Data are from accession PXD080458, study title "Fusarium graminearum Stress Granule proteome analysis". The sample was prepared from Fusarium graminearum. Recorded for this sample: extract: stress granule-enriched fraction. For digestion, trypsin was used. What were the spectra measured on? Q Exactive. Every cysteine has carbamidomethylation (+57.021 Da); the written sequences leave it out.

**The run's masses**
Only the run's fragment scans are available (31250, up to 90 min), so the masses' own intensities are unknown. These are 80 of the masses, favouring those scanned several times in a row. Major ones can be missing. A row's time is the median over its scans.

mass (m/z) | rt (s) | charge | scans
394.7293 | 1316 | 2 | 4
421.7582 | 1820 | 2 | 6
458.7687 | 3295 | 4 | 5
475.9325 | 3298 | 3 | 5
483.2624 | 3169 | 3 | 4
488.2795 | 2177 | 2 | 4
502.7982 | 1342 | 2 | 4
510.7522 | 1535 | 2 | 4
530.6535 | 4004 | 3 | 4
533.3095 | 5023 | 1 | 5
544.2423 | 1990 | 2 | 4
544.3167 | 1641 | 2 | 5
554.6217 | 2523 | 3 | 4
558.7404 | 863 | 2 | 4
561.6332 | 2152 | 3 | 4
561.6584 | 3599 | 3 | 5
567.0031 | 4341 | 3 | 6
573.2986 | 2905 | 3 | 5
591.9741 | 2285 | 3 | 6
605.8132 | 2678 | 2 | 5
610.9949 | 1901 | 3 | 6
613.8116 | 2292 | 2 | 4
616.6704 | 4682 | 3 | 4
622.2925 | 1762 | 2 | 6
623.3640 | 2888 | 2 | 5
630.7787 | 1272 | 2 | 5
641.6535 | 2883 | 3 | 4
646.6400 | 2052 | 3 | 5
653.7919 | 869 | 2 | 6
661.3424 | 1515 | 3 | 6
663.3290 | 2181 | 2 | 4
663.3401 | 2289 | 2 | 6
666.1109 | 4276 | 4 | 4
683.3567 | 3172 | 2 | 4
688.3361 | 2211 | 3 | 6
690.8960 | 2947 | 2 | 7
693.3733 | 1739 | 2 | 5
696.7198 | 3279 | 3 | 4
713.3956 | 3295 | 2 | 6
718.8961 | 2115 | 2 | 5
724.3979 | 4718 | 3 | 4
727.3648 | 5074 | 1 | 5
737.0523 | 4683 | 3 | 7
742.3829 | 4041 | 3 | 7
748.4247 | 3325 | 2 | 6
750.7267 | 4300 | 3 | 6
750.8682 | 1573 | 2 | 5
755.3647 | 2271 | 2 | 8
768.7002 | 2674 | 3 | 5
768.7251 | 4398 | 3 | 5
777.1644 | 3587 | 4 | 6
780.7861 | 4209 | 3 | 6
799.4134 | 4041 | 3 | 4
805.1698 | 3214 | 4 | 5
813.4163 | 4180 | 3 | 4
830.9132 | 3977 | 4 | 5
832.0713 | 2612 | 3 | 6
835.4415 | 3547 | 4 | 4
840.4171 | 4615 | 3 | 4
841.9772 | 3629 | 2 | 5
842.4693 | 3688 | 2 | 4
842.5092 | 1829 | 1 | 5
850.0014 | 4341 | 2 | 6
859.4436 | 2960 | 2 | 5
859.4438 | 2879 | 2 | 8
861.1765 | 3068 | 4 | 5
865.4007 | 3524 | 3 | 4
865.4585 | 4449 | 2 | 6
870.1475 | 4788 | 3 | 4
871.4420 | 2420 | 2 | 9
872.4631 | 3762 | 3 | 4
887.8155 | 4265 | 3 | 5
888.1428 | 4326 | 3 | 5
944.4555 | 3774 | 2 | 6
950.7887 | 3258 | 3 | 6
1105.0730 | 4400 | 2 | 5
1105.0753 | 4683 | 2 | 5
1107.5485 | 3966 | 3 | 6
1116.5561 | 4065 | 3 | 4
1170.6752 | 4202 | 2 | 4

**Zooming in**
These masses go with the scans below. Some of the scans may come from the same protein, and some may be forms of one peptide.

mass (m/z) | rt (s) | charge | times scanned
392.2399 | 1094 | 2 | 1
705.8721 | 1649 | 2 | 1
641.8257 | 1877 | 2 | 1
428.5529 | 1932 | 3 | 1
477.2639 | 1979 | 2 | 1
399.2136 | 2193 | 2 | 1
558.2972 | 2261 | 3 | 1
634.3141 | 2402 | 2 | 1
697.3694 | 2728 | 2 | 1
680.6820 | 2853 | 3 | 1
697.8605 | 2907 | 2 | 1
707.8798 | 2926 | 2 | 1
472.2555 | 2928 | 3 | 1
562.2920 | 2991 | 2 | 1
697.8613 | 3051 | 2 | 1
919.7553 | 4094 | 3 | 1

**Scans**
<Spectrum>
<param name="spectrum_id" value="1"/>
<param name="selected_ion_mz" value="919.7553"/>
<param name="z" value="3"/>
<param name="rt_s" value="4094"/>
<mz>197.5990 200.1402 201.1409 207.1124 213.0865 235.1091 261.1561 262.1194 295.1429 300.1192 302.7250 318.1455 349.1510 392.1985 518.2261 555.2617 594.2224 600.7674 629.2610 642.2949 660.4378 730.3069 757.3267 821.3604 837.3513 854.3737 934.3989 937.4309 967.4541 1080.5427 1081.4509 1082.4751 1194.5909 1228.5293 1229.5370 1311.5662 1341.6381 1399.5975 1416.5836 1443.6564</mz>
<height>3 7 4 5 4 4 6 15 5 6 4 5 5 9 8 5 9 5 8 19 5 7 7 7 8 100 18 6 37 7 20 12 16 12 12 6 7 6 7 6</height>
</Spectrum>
Assignment: MSCIHTGFFFTSFNILPDSYMNK - 0.99
Protein: Chromosome 2, complete genome (FG03524.1, I1RI95, Gibberella zeae)
Assignments:
  207.11 int(SF-CO)
  213.09 int(PD)
  235.11 int(SF)
  261.16 y(2)
  262.12 int(FN)
  295.14 int(FF)
  300.12 int(PDS)
  349.15 int(SFN)
  392.20 y(3)
  555.26 y(4)
  594.22 int(PDSYM)
  629.26 b(5)
  642.29 y(5)
  730.31 b(6)
  757.33 y(6)
  837.35 y(7)-NH3
  854.37 y(7)
  934.40 b(8)
  967.45 y(8)
  1080.54 y(9)
  1081.45 b(9)
  1194.59 y(10)
  1228.53 b(10)
  1229.54 b(10)+i
  1311.57 b(11)-H2O
  1341.64 y(11)
  1416.58 b(12)

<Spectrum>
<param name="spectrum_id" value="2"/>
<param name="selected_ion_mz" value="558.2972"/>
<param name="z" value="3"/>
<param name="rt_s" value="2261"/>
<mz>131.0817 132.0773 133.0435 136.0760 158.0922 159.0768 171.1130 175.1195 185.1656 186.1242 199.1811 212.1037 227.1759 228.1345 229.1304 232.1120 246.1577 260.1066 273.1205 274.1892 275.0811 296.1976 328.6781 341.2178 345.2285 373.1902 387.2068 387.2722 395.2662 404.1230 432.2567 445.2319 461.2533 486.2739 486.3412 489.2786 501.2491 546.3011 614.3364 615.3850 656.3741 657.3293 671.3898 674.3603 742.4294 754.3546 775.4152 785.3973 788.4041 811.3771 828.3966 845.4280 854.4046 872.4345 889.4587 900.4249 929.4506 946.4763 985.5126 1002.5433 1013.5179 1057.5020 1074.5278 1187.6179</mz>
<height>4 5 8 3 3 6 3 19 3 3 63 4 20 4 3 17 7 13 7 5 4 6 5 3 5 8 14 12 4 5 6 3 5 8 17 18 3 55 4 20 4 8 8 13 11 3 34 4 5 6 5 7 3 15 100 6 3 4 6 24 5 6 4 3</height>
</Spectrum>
Assignment: LICVIGATGNQGGSVAR - 0.99
Protein: Chromosome 2, complete genome (FG03524.1, I1RI95, Gibberella zeae)
Assignments:
  131.08 int(TG-CO)
  133.04 immonium C(cam)
  158.09 y(1)-NH3
  159.08 int(TG)
  171.11 int(IG)
  175.12 y(1)
  199.18 a(2)
  227.18 b(2)
  229.13 y(2)-NH3
  232.11 int(CV-CO)
  246.16 y(2)
  260.11 int(CV)
  273.12 int(TGN)
  328.68 y(7)-H2O^2
  345.23 y(3)
  373.19 int(ICV)
  387.21 b(3)
  432.26 y(4)
  486.27 b(4)
  489.28 y(5)
  546.30 y(6)
  656.37 b(6)
  657.33 y(7)-NH3
  674.36 y(7)
  788.40 y(8)
  828.40 y(9)-NH3
  845.43 y(9)
  929.45 y(10)-NH3
  946.48 y(10)
  1057.50 y(12)-NH3
  1074.53 y(12)
  1187.62 y(13)
Likely co-fragmented peptide: ILNCEVLVR (2+, m/z 558.32): y(2) 274.19, b(3) 341.22, y(3) 387.27, y(4) 486.34, b(4) 501.25, y(5) 615.39, y(6) 775.42, y(7) 889.46, y(8) 1002.54

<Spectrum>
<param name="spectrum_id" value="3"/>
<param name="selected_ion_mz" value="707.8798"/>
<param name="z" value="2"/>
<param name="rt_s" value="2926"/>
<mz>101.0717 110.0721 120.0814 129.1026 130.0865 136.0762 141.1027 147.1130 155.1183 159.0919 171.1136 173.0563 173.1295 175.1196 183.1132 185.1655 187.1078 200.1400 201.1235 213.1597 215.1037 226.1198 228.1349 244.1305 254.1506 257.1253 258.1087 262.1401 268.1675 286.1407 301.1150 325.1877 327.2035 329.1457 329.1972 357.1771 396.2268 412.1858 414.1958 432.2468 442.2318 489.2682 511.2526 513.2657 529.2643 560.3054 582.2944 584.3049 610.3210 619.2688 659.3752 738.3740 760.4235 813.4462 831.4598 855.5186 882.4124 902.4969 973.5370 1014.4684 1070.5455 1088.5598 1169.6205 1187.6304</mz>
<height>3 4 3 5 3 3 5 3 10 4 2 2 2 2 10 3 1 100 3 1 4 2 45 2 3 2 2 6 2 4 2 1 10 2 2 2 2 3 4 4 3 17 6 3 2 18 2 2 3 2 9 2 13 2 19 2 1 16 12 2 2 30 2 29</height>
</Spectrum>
Assignment: NIVDAAATVAGGLDK - 0.99
Protein: Chromosome 2, complete genome (FG03524.1, I1RI95, Gibberella zeae)
Assignments:
  129.10 y(1)-H2O
  130.09 y(1)-NH3
  147.11 y(1)
  171.11 int(VA)
  173.13 int(TV-CO)
  183.11 int(TV-H2O)
  185.17 int(IV-CO)
  187.11 int(VD-CO)
  200.14 a(2)
  201.12 int(TV)
  213.16 int(IV)
  215.10 int(VD)
  228.13 b(2)
  244.13 y(2)-H2O
  258.11 int(DAA)
  262.14 y(2)
  286.14 int(VDA)
  327.20 b(3)
  329.15 int(DAAA)
  357.18 int(VDAA)
  432.25 y(4)
  442.23 b(4)
  489.27 y(5)
  513.27 b(5)
  560.31 y(6)
  584.30 b(6)
  659.38 y(7)
  738.37 b(8)-H2O
  760.42 y(8)
  813.45 y(9)-H2O
  831.46 y(9)
  902.50 y(10)
  973.54 y(11)
  1070.55 y(12)-H2O
  1088.56 y(12)
  1169.62 y(13)-H2O
  1187.63 y(13)

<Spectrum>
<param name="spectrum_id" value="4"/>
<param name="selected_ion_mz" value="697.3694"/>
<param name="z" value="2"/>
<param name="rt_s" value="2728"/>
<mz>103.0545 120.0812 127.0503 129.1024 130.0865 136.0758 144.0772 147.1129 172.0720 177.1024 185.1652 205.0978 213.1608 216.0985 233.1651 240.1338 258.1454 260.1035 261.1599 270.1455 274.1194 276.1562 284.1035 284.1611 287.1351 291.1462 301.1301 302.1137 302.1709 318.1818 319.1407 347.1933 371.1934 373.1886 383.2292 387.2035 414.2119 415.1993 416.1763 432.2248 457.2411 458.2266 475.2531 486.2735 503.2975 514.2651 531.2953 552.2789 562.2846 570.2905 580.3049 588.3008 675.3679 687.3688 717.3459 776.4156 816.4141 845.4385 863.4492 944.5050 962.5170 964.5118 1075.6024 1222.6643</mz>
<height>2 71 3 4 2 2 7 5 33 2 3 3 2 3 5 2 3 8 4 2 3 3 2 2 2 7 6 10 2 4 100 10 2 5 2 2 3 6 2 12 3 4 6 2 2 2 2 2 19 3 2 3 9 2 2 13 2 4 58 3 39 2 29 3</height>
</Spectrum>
Assignment: NGFLVSTLSQAEK - 0.99
Protein: Chromosome 2, complete genome (FG03524.1, I1RI95, Gibberella zeae)
Assignments:
  120.08 immonium F
  129.10 y(1)-H2O
  130.09 y(1)-NH3
  144.08 a(2)
  147.11 y(1)
  172.07 b(2)
  177.10 int(GF-CO)
  185.17 int(LV-CO)
  205.10 int(GF)
  213.16 int(LV)
  216.10 int(SQ)
  233.17 int(FL-CO)
  258.15 y(2)-H2O
  261.16 int(FL)
  276.16 y(2)
  284.16 int(STL-H2O)
  287.14 int(SQA)
  291.15 a(3)
  301.13 b(3)-H2O
  302.11 b(3)-NH3
  302.17 int(STL)
  318.18 int(GFL)
  319.14 b(3)
  347.19 y(3)
  414.21 b(4)-H2O
  415.20 b(4)-NH3
  416.18 int(SQAE)
  432.22 b(4)
  457.24 y(4)-H2O
  458.23 y(4)-NH3
  475.25 y(4)
  503.30 a(5)
  514.27 b(5)-NH3
  531.30 b(5)
  562.28 y(5)
  675.37 y(6)
  776.42 y(7)
  845.44 y(8)-H2O
  863.45 y(8)
  944.51 y(9)-H2O
  962.52 y(9)
  1075.60 y(10)
  1222.66 y(11)

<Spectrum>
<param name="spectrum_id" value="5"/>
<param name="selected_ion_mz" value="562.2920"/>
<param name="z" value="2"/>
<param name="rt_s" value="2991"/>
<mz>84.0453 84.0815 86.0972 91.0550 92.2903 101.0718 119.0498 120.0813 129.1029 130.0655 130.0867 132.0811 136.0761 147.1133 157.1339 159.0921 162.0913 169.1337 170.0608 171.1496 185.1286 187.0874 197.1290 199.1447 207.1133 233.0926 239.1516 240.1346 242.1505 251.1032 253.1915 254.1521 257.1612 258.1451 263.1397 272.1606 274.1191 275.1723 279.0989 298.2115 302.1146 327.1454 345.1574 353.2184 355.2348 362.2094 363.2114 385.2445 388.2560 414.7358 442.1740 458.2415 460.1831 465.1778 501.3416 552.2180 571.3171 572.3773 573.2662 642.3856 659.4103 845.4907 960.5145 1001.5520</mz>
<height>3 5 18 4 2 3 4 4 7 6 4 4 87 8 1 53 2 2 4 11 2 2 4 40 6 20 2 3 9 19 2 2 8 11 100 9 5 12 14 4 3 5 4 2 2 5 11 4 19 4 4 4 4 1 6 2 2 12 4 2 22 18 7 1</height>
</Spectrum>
Assignment: YDWSAILQK - 0.99
Protein: Chromosome 2, complete genome (FG03524.1, I1RI95, Gibberella zeae)
Assignments:
  84.05 immonium Q-NH3
  84.08 immonium K-NH3
  86.10 immonium L/I
  101.07 immonium Q
  129.10 y(1)-H2O
  130.09 y(1)-NH3
  136.08 immonium Y
  147.11 y(1)
  157.13 int(AI-CO)
  159.09 immonium W
  185.13 int(AI)
  242.15 int(LQ)
  251.10 a(2)
  254.15 int(SAI-H2O)
  257.16 y(2)-H2O
  258.15 y(2)-NH3
  272.16 int(SAI)
  274.12 int(WS)
  275.17 y(2)
  279.10 b(2)
  298.21 int(AIL)
  302.11 int(DW)
  327.15 int(WSA-H2O)
  345.16 int(WSA)
  355.23 int(ILQ)
  385.24 int(SAIL)
  388.26 y(3)
  414.74 y(7)-NH3^2
  458.24 int(WSAI)
  460.18 int(DWSA)
  465.18 b(3)
  501.34 y(4)
  572.38 y(5)
  642.39 y(6)-NH3
  659.41 y(6)
  845.49 y(7)
  960.51 y(8)

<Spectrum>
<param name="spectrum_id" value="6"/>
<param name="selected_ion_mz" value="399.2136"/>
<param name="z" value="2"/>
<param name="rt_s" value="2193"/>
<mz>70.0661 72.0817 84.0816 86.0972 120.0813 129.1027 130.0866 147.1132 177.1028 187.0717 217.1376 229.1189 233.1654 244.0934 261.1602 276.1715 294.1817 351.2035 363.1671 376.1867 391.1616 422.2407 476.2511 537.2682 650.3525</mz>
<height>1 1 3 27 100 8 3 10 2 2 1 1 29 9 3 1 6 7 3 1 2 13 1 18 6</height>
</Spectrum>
Assignment: FLDAGFK - 0.99
Protein: Chromosome 2, complete genome (FG03524.1, I1RI95, Gibberella zeae)
Assignments:
  84.08 immonium K-NH3
  86.10 immonium L/I
  120.08 immonium F
  129.10 y(1)-H2O
  130.09 y(1)-NH3
  147.11 y(1)
  187.07 int(DA)
  229.12 int(LD)
  233.17 a(2)
  244.09 int(DAG)
  261.16 b(2)
  276.17 y(2)-H2O
  294.18 y(2)
  351.20 y(3)
  376.19 b(3)
  391.16 int(DAGF)
  422.24 y(4)
  537.27 y(5)
  650.35 y(6)

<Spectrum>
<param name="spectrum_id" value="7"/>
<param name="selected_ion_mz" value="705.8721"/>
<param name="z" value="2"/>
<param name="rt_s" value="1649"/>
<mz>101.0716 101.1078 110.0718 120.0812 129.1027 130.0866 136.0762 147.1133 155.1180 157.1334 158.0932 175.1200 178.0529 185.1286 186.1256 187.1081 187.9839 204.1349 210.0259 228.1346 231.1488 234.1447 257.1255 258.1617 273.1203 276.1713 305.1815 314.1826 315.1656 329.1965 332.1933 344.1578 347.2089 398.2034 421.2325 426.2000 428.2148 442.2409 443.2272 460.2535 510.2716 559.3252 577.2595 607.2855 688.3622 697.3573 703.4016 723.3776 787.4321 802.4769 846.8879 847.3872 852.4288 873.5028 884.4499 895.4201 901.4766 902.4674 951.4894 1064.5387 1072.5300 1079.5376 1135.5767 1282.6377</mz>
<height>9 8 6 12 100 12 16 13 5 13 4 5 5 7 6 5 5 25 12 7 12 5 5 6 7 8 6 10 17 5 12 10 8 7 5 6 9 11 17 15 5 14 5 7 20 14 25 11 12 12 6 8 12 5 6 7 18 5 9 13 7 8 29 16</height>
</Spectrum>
Assignment: KFAYNVEVQQGK - 0.99
Protein: Chromosome 2, complete genome (FG03524.1, I1RI95, Gibberella zeae)
Assignments:
  101.07 immonium Q
  101.11 a(1)
  120.08 immonium F
  129.10 y(1)-H2O
  130.09 y(1)-NH3
  136.08 immonium Y
  147.11 y(1)
  186.13 y(2)-H2O
  187.11 y(2)-NH3
  204.13 y(2)
  228.13 int(VQ)
  257.13 int(QQ)
  258.16 b(2)-H2O
  276.17 b(2)
  314.18 y(3)-H2O
  315.17 y(3)-NH3
  329.20 b(3)-H2O
  332.19 y(3)
  347.21 b(3)
  442.24 y(8)-H2O^2
  443.23 y(4)-NH3
  460.25 y(4)
  510.27 b(4)
  559.33 y(5)
  607.29 b(5)-NH3
  688.36 y(6)
  697.36 precursor-NH3^2
  723.38 b(6)
  787.43 y(7)
  852.43 b(7)
  884.45 y(8)-NH3
  901.48 y(8)
  951.49 b(8)
  1064.54 y(9)
  1135.58 y(10)
  1282.64 y(11)

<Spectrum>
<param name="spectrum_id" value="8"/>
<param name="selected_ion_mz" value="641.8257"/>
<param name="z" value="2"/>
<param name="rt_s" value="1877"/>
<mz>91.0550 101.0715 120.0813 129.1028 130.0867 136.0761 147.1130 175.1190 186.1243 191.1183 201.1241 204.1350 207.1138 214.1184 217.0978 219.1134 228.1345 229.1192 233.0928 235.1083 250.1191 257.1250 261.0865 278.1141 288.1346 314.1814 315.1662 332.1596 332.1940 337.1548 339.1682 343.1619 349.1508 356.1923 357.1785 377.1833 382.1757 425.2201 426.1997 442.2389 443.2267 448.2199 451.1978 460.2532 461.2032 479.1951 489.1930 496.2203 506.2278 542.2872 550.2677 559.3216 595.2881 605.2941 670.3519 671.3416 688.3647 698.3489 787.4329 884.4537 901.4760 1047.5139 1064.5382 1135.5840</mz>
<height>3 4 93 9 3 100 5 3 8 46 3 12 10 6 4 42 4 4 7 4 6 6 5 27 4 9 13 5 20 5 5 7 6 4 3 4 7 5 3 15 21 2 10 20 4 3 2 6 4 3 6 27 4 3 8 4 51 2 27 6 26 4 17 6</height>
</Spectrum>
Against scan 7, this peptide measures about 128.09 Da lighter. Recurring here: scan 7's y(3), y(4), y(5), y(6), y(7), y(8), y(9) and y(10). Moved by the same mass: scan 7's b(3) to 219.11 (b(2) here), b(4) to 382.18 (b(3) here), b(6) to 595.29 (b(5) here).
Assignment: FAYNVEVQQGK - 0.99
Protein: Chromosome 2, complete genome (FG03524.1, I1RI95, Gibberella zeae)
Assignments:
  101.07 immonium Q
  120.08 immonium F
  129.10 y(1)-H2O
  130.09 y(1)-NH3
  136.08 immonium Y
  147.11 y(1)
  186.12 y(2)-H2O
  191.12 a(2)
  201.12 int(VE-CO)
  204.14 y(2)
  207.11 int(AY-CO)
  214.12 int(NV)
  219.11 b(2)
  228.13 int(VQ)
  229.12 int(VE)
  235.11 int(AY)
  250.12 int(YN-CO)
  257.13 int(QQ)
  278.11 int(YN)
  314.18 y(3)-H2O
  315.17 y(3)-NH3
  332.19 y(3)
  339.17 int(EVQ-H2O)
  343.16 int(NVE)
  349.15 int(AYN)
  356.19 int(VQQ)
  357.18 int(EVQ)
  377.18 int(YNV)
  382.18 b(3)
  442.24 y(8)-H2O^2
  443.23 y(4)-NH3
  448.22 int(AYNV)
  460.25 y(4)
  479.20 b(4)-NH3
  496.22 b(4)
  506.23 int(YNVE)
  559.32 y(5)
  595.29 b(5)
  670.35 y(6)-H2O
  671.34 y(6)-NH3
  688.36 y(6)
  787.43 y(7)
  884.45 y(8)-NH3
  901.48 y(8)
  1047.51 y(9)-NH3
  1064.54 y(9)
  1135.58 y(10)

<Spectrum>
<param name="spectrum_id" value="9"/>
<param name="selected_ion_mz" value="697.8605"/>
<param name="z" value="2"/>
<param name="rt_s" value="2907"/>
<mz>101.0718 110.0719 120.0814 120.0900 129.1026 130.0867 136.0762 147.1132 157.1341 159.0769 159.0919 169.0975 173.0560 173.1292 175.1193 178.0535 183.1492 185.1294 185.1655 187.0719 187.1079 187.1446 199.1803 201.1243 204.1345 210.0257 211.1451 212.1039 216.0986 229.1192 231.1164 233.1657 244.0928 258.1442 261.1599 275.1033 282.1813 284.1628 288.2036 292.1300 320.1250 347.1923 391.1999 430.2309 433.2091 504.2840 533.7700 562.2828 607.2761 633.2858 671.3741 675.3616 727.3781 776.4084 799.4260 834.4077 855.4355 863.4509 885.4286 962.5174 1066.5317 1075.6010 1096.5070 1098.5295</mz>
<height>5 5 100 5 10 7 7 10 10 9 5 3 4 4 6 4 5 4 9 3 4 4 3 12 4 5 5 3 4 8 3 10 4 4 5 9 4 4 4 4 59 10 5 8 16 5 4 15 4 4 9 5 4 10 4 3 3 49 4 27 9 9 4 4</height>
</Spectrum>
Relative to scan 4, this peptide measures about 0.98 Da heavier. The peaks in common include that scan's y(1), y(3), y(5), y(6), y(8), y(9) and y(10). Moved by the same mass: scan 4's b(2) to 173.06, b(3) to 320.13, b(4) to 433.21.
Assignment: N[Deamidated]GFLVSTLSQAEK - 0.98
Protein: Chromosome 2, complete genome (FG03524.1, I1RI95, Gibberella zeae)
Assignments:
  101.07 immonium Q
  120.08 immonium F
  129.10 y(1)-H2O
  130.09 y(1)-NH3
  147.11 y(1)
  169.10 int(VS-H2O)
  173.06 b(2)
  173.13 int(LS-CO)
  187.11 int(VS)
  201.12 int(LS)
  216.10 int(SQ)
  233.17 int(FL-CO)
  258.14 y(2)-H2O
  261.16 int(FL)
  292.13 a(3)
  320.13 b(3)
  347.19 y(3)
  430.23 int(TLSQ)
  433.21 b(4)
  562.28 y(5)
  675.36 y(6)
  863.45 y(8)
  962.52 y(9)
  1075.60 y(10)

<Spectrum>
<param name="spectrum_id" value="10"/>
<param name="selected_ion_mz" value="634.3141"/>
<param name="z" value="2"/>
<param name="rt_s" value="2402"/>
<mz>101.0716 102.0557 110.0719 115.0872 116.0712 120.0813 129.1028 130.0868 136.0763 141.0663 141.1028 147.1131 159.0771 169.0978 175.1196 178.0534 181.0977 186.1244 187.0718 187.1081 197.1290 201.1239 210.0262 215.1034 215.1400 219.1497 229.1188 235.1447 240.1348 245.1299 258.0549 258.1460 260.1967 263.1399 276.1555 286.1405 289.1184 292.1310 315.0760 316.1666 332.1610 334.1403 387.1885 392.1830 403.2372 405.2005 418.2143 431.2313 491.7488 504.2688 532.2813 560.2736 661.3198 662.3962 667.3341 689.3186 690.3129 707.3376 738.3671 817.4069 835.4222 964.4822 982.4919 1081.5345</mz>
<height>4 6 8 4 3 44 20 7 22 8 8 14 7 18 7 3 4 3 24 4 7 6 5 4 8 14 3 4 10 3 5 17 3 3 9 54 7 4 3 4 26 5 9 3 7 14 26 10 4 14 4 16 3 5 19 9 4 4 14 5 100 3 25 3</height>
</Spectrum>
Assignment: ADVFPAYVEEK - 0.99
Protein: Chromosome 2, complete genome (FG03524.1, I1RI95, Gibberella zeae)
Assignments:
  102.06 immonium E
  120.08 immonium F
  129.10 y(1)-H2O
  130.09 y(1)-NH3
  136.08 immonium Y
  141.10 int(PA-CO)
  147.11 y(1)
  159.08 a(2)
  169.10 int(PA)
  187.07 b(2)
  187.11 int(DV-CO)
  201.12 int(VE-CO)
  215.10 int(DV)
  229.12 int(VE)
  235.14 int(YV-CO)
  245.13 int(FP)
  258.15 a(3)
  263.14 int(YV)
  276.16 y(2)
  286.14 b(3)
  316.17 int(FPA)
  332.16 int(PAY)
  387.19 y(3)-H2O
  392.18 int(YVE)
  405.20 y(3)
  418.21 y(7)^2
  431.23 int(PAYV)
  491.75 y(8)^2
  504.27 y(4)
  532.28 y(9)-H2O^2
  560.27 int(PAYVE)
  667.33 y(5)
  689.32 int(PAYVEE)
  738.37 y(6)
  817.41 y(7)-H2O
  835.42 y(7)
  964.48 y(8)-H2O
  982.49 y(8)

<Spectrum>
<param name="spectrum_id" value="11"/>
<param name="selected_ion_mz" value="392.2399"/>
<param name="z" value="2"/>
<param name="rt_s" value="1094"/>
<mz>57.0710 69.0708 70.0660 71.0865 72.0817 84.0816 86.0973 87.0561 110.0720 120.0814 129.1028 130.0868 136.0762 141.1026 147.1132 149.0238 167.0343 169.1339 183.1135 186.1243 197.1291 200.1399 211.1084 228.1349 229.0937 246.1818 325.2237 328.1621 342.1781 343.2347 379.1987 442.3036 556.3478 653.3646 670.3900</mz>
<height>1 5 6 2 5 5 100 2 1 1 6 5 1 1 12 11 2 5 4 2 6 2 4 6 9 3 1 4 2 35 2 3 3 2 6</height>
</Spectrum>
Assignment: INNVPVK - 0.99
Protein: Chromosome 2, complete genome (FG03524.1, I1RI95, Gibberella zeae)
Assignments:
  70.07 immonium P
  72.08 immonium V
  84.08 immonium K-NH3
  86.10 immonium L/I
  87.06 immonium N
  129.10 y(1)-H2O
  130.09 y(1)-NH3
  147.11 y(1)
  169.13 int(VP-CO)
  197.13 int(VP)
  200.14 a(2)
  211.11 b(2)-NH3
  228.13 b(2)
  229.09 int(NN)
  246.18 y(2)
  325.22 y(3)-H2O
  328.16 int(NNV)
  342.18 b(3)
  343.23 y(3)
  442.30 y(4)
  556.35 y(5)
  653.36 y(6)-NH3
  670.39 y(6)

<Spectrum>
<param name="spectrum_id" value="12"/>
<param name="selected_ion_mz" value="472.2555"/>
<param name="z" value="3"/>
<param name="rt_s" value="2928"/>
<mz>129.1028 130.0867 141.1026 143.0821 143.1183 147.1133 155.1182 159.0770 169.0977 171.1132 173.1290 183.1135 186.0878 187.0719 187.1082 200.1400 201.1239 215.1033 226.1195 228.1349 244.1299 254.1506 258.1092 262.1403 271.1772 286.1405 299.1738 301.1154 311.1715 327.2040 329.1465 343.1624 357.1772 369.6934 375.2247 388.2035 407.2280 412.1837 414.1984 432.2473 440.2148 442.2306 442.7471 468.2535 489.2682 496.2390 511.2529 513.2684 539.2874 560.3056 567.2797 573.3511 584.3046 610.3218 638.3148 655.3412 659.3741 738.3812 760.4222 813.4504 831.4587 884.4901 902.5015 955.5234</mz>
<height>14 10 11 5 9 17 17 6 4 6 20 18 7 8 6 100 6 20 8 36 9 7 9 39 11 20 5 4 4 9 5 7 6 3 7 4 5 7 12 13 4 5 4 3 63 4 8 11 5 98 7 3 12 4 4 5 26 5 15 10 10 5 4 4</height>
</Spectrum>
Same neutral mass as scan 3, in a different charge state and at about the same time. Recurring here: that scan's y(2), y(4), y(5), y(6), y(7), y(8), y(9) and y(10).
Assignment: NIVDAAATVAGGLDK - 0.99
Protein: Chromosome 2, complete genome (FG03524.1, I1RI95, Gibberella zeae)
Assignments:
  129.10 y(1)-H2O
  130.09 y(1)-NH3
  143.08 int(AA)
  143.12 int(VA-CO)
  147.11 y(1)
  159.08 int(DA-CO)
  171.11 int(VA)
  173.13 int(TV-CO)
  183.11 int(TV-H2O)
  186.09 int(AGG)
  187.07 int(DA)
  187.11 int(VD-CO)
  200.14 a(2)
  201.12 int(TV)
  215.10 int(VD)
  228.13 b(2)
  244.13 y(2)-H2O
  258.11 int(DAA)
  262.14 y(2)
  286.14 int(VDA)
  299.17 int(AGGL)
  327.20 b(3)
  329.15 int(DAAA)
  343.16 int(GGLD)
  357.18 int(VDAA)
  375.22 y(3)
  407.23 y(9)-H2O^2
  432.25 y(4)
  442.23 b(4)
  442.75 y(10)-H2O^2
  489.27 y(5)
  496.24 b(5)-NH3
  513.27 b(5)
  560.31 y(6)
  567.28 b(6)-NH3
  584.30 b(6)
  638.31 b(7)-NH3
  655.34 b(7)
  659.37 y(7)
  738.38 b(8)-H2O
  760.42 y(8)
  813.45 y(9)-H2O
  831.46 y(9)
  884.49 y(10)-H2O
  902.50 y(10)
  955.52 y(11)-H2O

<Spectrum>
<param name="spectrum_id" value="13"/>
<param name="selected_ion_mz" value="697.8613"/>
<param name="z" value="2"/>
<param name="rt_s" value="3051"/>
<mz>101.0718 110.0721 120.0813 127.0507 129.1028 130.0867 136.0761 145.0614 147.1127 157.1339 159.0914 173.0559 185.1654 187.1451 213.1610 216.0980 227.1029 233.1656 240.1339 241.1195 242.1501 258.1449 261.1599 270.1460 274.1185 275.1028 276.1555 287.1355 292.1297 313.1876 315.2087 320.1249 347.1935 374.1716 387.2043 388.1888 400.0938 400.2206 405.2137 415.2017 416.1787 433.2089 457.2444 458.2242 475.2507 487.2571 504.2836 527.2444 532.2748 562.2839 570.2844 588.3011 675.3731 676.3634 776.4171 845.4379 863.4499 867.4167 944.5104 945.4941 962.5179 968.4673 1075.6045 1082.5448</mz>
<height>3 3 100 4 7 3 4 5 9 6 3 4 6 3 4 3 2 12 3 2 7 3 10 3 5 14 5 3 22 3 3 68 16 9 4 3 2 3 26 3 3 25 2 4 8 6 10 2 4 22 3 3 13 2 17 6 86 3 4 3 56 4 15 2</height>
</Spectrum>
The same precursor as scan 9, but 2 min later. Shared peaks include that scan's b(4), y(1), y(3), y(5), y(6), y(8), y(9) and y(10).
Assignment: N[Deamidated]GFLVSTLSQAEK - 0.98
Protein: Chromosome 2, complete genome (FG03524.1, I1RI95, Gibberella zeae)
Assignments:
  101.07 immonium Q
  120.08 immonium F
  129.10 y(1)-H2O
  130.09 y(1)-NH3
  145.06 a(2)
  147.11 y(1)
  173.06 b(2)
  185.17 int(LV-CO)
  213.16 int(LV)
  216.10 int(SQ)
  233.17 int(FL-CO)
  258.14 y(2)-H2O
  261.16 int(FL)
  276.16 y(2)
  287.14 int(SQA)
  292.13 a(3)
  320.12 b(3)
  347.19 y(3)
  400.22 int(LSQA)
  405.21 a(4)
  415.20 b(4)-H2O
  416.18 b(4)-NH3
  433.21 b(4)
  457.24 y(4)-H2O
  458.22 y(4)-NH3
  475.25 y(4)
  504.28 a(5)
  532.27 b(5)
  562.28 y(5)
  675.37 y(6)
  776.42 y(7)
  845.44 y(8)-H2O
  863.45 y(8)
  944.51 y(9)-H2O
  945.49 y(9)-NH3
  962.52 y(9)
  1075.60 y(10)

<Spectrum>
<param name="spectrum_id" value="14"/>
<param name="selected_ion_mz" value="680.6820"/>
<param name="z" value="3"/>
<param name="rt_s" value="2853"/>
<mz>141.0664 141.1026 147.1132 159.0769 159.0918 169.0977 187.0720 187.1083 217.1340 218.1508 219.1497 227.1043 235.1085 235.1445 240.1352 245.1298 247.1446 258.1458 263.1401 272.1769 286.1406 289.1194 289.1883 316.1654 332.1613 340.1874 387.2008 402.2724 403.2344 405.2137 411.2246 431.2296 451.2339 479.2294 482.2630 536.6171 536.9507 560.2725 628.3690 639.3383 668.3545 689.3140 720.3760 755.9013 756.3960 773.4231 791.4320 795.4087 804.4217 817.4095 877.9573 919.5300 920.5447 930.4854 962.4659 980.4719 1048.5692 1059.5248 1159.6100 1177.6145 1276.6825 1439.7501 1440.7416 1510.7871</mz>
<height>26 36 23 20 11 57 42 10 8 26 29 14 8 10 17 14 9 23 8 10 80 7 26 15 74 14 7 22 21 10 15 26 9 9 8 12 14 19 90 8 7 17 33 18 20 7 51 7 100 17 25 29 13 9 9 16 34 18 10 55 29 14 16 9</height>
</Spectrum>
Against scan 10, this peptide measures about 772.41 Da heavier. The peaks in common include scan 10's b(2), b(3) and y(1). Shifted by that mass: scan 10's y(2) to 1048.57 (y(9) here), y(3) to 1177.61 (y(10) here), y(4) to 1276.68 (y(11) here), y(5) to 1439.75 (y(12) here), y(6) to 1510.79 (y(13) here).
Assignment: ADVFPAYVEEKYPELAAK - 0.99
Protein: Chromosome 2, complete genome (FG03524.1, I1RI95, Gibberella zeae)
Assignments:
  141.10 int(PA-CO)
  147.11 y(1)
  159.08 a(2)
  169.10 int(PA)
  187.07 b(2)
  217.13 int(FP-CO)
  218.15 y(2)
  219.15 int(VF-CO)
  227.10 int(PE)
  235.11 int(AY)
  235.14 int(YV-CO)
  245.13 int(FP)
  247.14 int(VF)
  258.15 a(3)
  263.14 int(YV)
  286.14 b(3)
  289.19 y(3)
  316.17 int(FPA)
  332.16 int(PAY)
  340.19 int(PEL)
  402.27 y(4)
  411.22 int(PELA)
  431.23 int(PAYV)
  479.23 int(FPAY)
  482.26 int(PELAA)
  560.27 int(PAYVE)
  628.37 y(6)
  689.31 int(PAYVEE)
  720.38 y(12)^2
  755.90 y(13)^2
  756.40 y(13)^2+i
  773.42 y(7)-H2O
  791.43 y(7)
  804.42 y(14)^2
  877.96 y(15)^2
  919.53 y(8)
  1048.57 y(9)
  1159.61 y(10)-H2O
  1177.61 y(10)
  1276.68 y(11)
  1439.75 y(12)
  1440.74 y(12)+i
  1510.79 y(13)

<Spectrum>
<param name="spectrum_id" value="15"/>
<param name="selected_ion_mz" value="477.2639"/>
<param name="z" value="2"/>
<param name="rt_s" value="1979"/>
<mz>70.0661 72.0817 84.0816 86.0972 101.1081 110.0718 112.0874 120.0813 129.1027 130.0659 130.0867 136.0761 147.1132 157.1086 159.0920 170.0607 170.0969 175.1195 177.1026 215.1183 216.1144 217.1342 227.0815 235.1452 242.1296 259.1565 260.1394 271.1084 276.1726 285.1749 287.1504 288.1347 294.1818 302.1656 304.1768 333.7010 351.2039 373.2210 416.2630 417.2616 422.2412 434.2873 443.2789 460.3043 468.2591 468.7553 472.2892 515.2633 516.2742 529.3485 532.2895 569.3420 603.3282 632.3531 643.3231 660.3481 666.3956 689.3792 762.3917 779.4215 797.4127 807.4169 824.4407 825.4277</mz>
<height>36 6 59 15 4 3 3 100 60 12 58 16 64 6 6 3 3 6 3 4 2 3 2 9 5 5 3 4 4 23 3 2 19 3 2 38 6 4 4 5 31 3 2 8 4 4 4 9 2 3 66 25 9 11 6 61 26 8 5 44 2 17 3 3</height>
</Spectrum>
Relative to scan 6, the neutral mass is about 156.10 Da heavier. Shared peaks include scan 6's y(1), y(2), y(3) and y(4). Shifted by that mass: that scan's b(2) to 417.26 (b(3) here), b(3) to 532.29 (b(4) here).
Assignment: RFLDAGFK - 0.99
Protein: Chromosome 2, complete genome (FG03524.1, I1RI95, Gibberella zeae)
Assignments:
  84.08 immonium K-NH3
  86.10 immonium L/I
  101.11 immonium K
  112.09 immonium R-NH3
  120.08 immonium F
  129.10 y(1)-H2O
  130.09 y(1)-NH3
  147.11 y(1)
  276.17 y(2)-H2O
  287.15 b(2)-NH3
  294.18 y(2)
  302.17 b(5)^2
  304.18 b(2)
  351.20 y(3)
  417.26 b(3)
  422.24 y(4)
  468.26 precursor-H2O^2
  468.76 precursor-NH3^2
  515.26 b(4)-NH3
  532.29 b(4)
  603.33 b(5)
  632.35 a(6)
  643.32 b(6)-NH3
  660.35 b(6)
  779.42 a(7)
  807.42 b(7)

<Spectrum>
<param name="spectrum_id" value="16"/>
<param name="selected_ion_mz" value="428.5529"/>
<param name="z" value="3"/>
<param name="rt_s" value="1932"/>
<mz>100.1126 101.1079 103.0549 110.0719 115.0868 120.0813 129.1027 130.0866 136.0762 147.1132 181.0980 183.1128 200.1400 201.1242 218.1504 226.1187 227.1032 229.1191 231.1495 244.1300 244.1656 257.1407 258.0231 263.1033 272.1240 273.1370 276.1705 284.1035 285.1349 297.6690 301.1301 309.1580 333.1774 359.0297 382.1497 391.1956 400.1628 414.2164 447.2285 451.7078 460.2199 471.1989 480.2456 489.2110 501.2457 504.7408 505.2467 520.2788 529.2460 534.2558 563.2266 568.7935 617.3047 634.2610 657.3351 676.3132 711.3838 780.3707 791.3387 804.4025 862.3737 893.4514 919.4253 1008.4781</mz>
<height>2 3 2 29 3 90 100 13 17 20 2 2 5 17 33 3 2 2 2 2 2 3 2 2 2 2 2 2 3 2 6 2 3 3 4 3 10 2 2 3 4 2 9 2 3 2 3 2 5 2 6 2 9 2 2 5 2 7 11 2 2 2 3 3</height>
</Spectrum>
Assignment: FKDLYHFDAK - 0.99
Protein: Chromosome 2, complete genome (FG03524.1, I1RI95, Gibberella zeae)
Assignments:
  101.11 immonium K
  110.07 immonium H
  120.08 immonium F
  129.10 y(1)-H2O
  130.09 y(1)-NH3
  136.08 immonium Y
  147.11 y(1)
  200.14 y(2)-H2O
  201.12 y(2)-NH3
  218.15 y(2)
  229.12 int(DL)
  244.13 b(4)-NH3^2
  257.14 int(HF-CO)
  263.10 int(FD)
  273.14 int(YH-CO)
  276.17 b(2)
  285.13 int(HF)
  301.13 int(YH)
  309.16 y(5)^2
  333.18 y(3)
  391.20 b(3)
  400.16 int(HFD)
  414.22 int(LYH)
  447.23 y(7)^2
  471.20 int(HFDA)
  480.25 y(4)
  504.74 y(8)^2
  505.25 y(8)^2+i
  520.28 int(KDLY)
  563.23 int(YHFD)
  568.79 y(9)^2
  617.30 y(5)
  780.37 y(6)
  804.40 b(6)
  893.45 y(7)
  1008.48 y(8)

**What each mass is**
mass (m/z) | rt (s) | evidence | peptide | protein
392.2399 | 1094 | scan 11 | INNVPVK | Chromosome 2, complete genome (I1RI95)
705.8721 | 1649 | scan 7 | KFAYNVEVQQGK | Chromosome 2, complete genome (I1RI95)
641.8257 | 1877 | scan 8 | FAYNVEVQQGK | Chromosome 2, complete genome (I1RI95)
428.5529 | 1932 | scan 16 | FKDLYHFDAK | Chromosome 2, complete genome (I1RI95)
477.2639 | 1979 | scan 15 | RFLDAGFK | Chromosome 2, complete genome (I1RI95)
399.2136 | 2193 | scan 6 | FLDAGFK | Chromosome 2, complete genome (I1RI95)
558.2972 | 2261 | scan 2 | LICVIGATGNQGGSVAR | Chromosome 2, complete genome (I1RI95)
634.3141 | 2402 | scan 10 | ADVFPAYVEEK | Chromosome 2, complete genome (I1RI95)
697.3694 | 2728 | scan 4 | NGFLVSTLSQAEK | Chromosome 2, complete genome (I1RI95)
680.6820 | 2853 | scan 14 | ADVFPAYVEEKYPELAAK | Chromosome 2, complete genome (I1RI95)
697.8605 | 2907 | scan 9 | N[Deamidated]GFLVSTLSQAEK | Chromosome 2, complete genome (I1RI95)
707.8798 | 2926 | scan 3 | NIVDAAATVAGGLDK | Chromosome 2, complete genome (I1RI95)
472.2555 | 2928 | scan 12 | NIVDAAATVAGGLDK | Chromosome 2, complete genome (I1RI95)
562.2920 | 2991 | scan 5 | YDWSAILQK | Chromosome 2, complete genome (I1RI95)
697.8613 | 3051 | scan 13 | N[Deamidated]GFLVSTLSQAEK | Chromosome 2, complete genome (I1RI95)
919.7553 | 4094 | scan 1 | MSCIHTGFFFTSFNILPDSYMNK | Chromosome 2, complete genome (I1RI95)

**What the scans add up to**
- Scans 1, 2, 3, 4, 5, 6, 7, 8, 9, 10, 11, 12, 13, 14, 15 and 16: 13 peptides of Chromosome 2, complete genome (FG03524.1, I1RI95, Gibberella zeae). These scans cover residues 6-30, 102-141, 147-197, 259-265 and 330-338 of its 338 residues.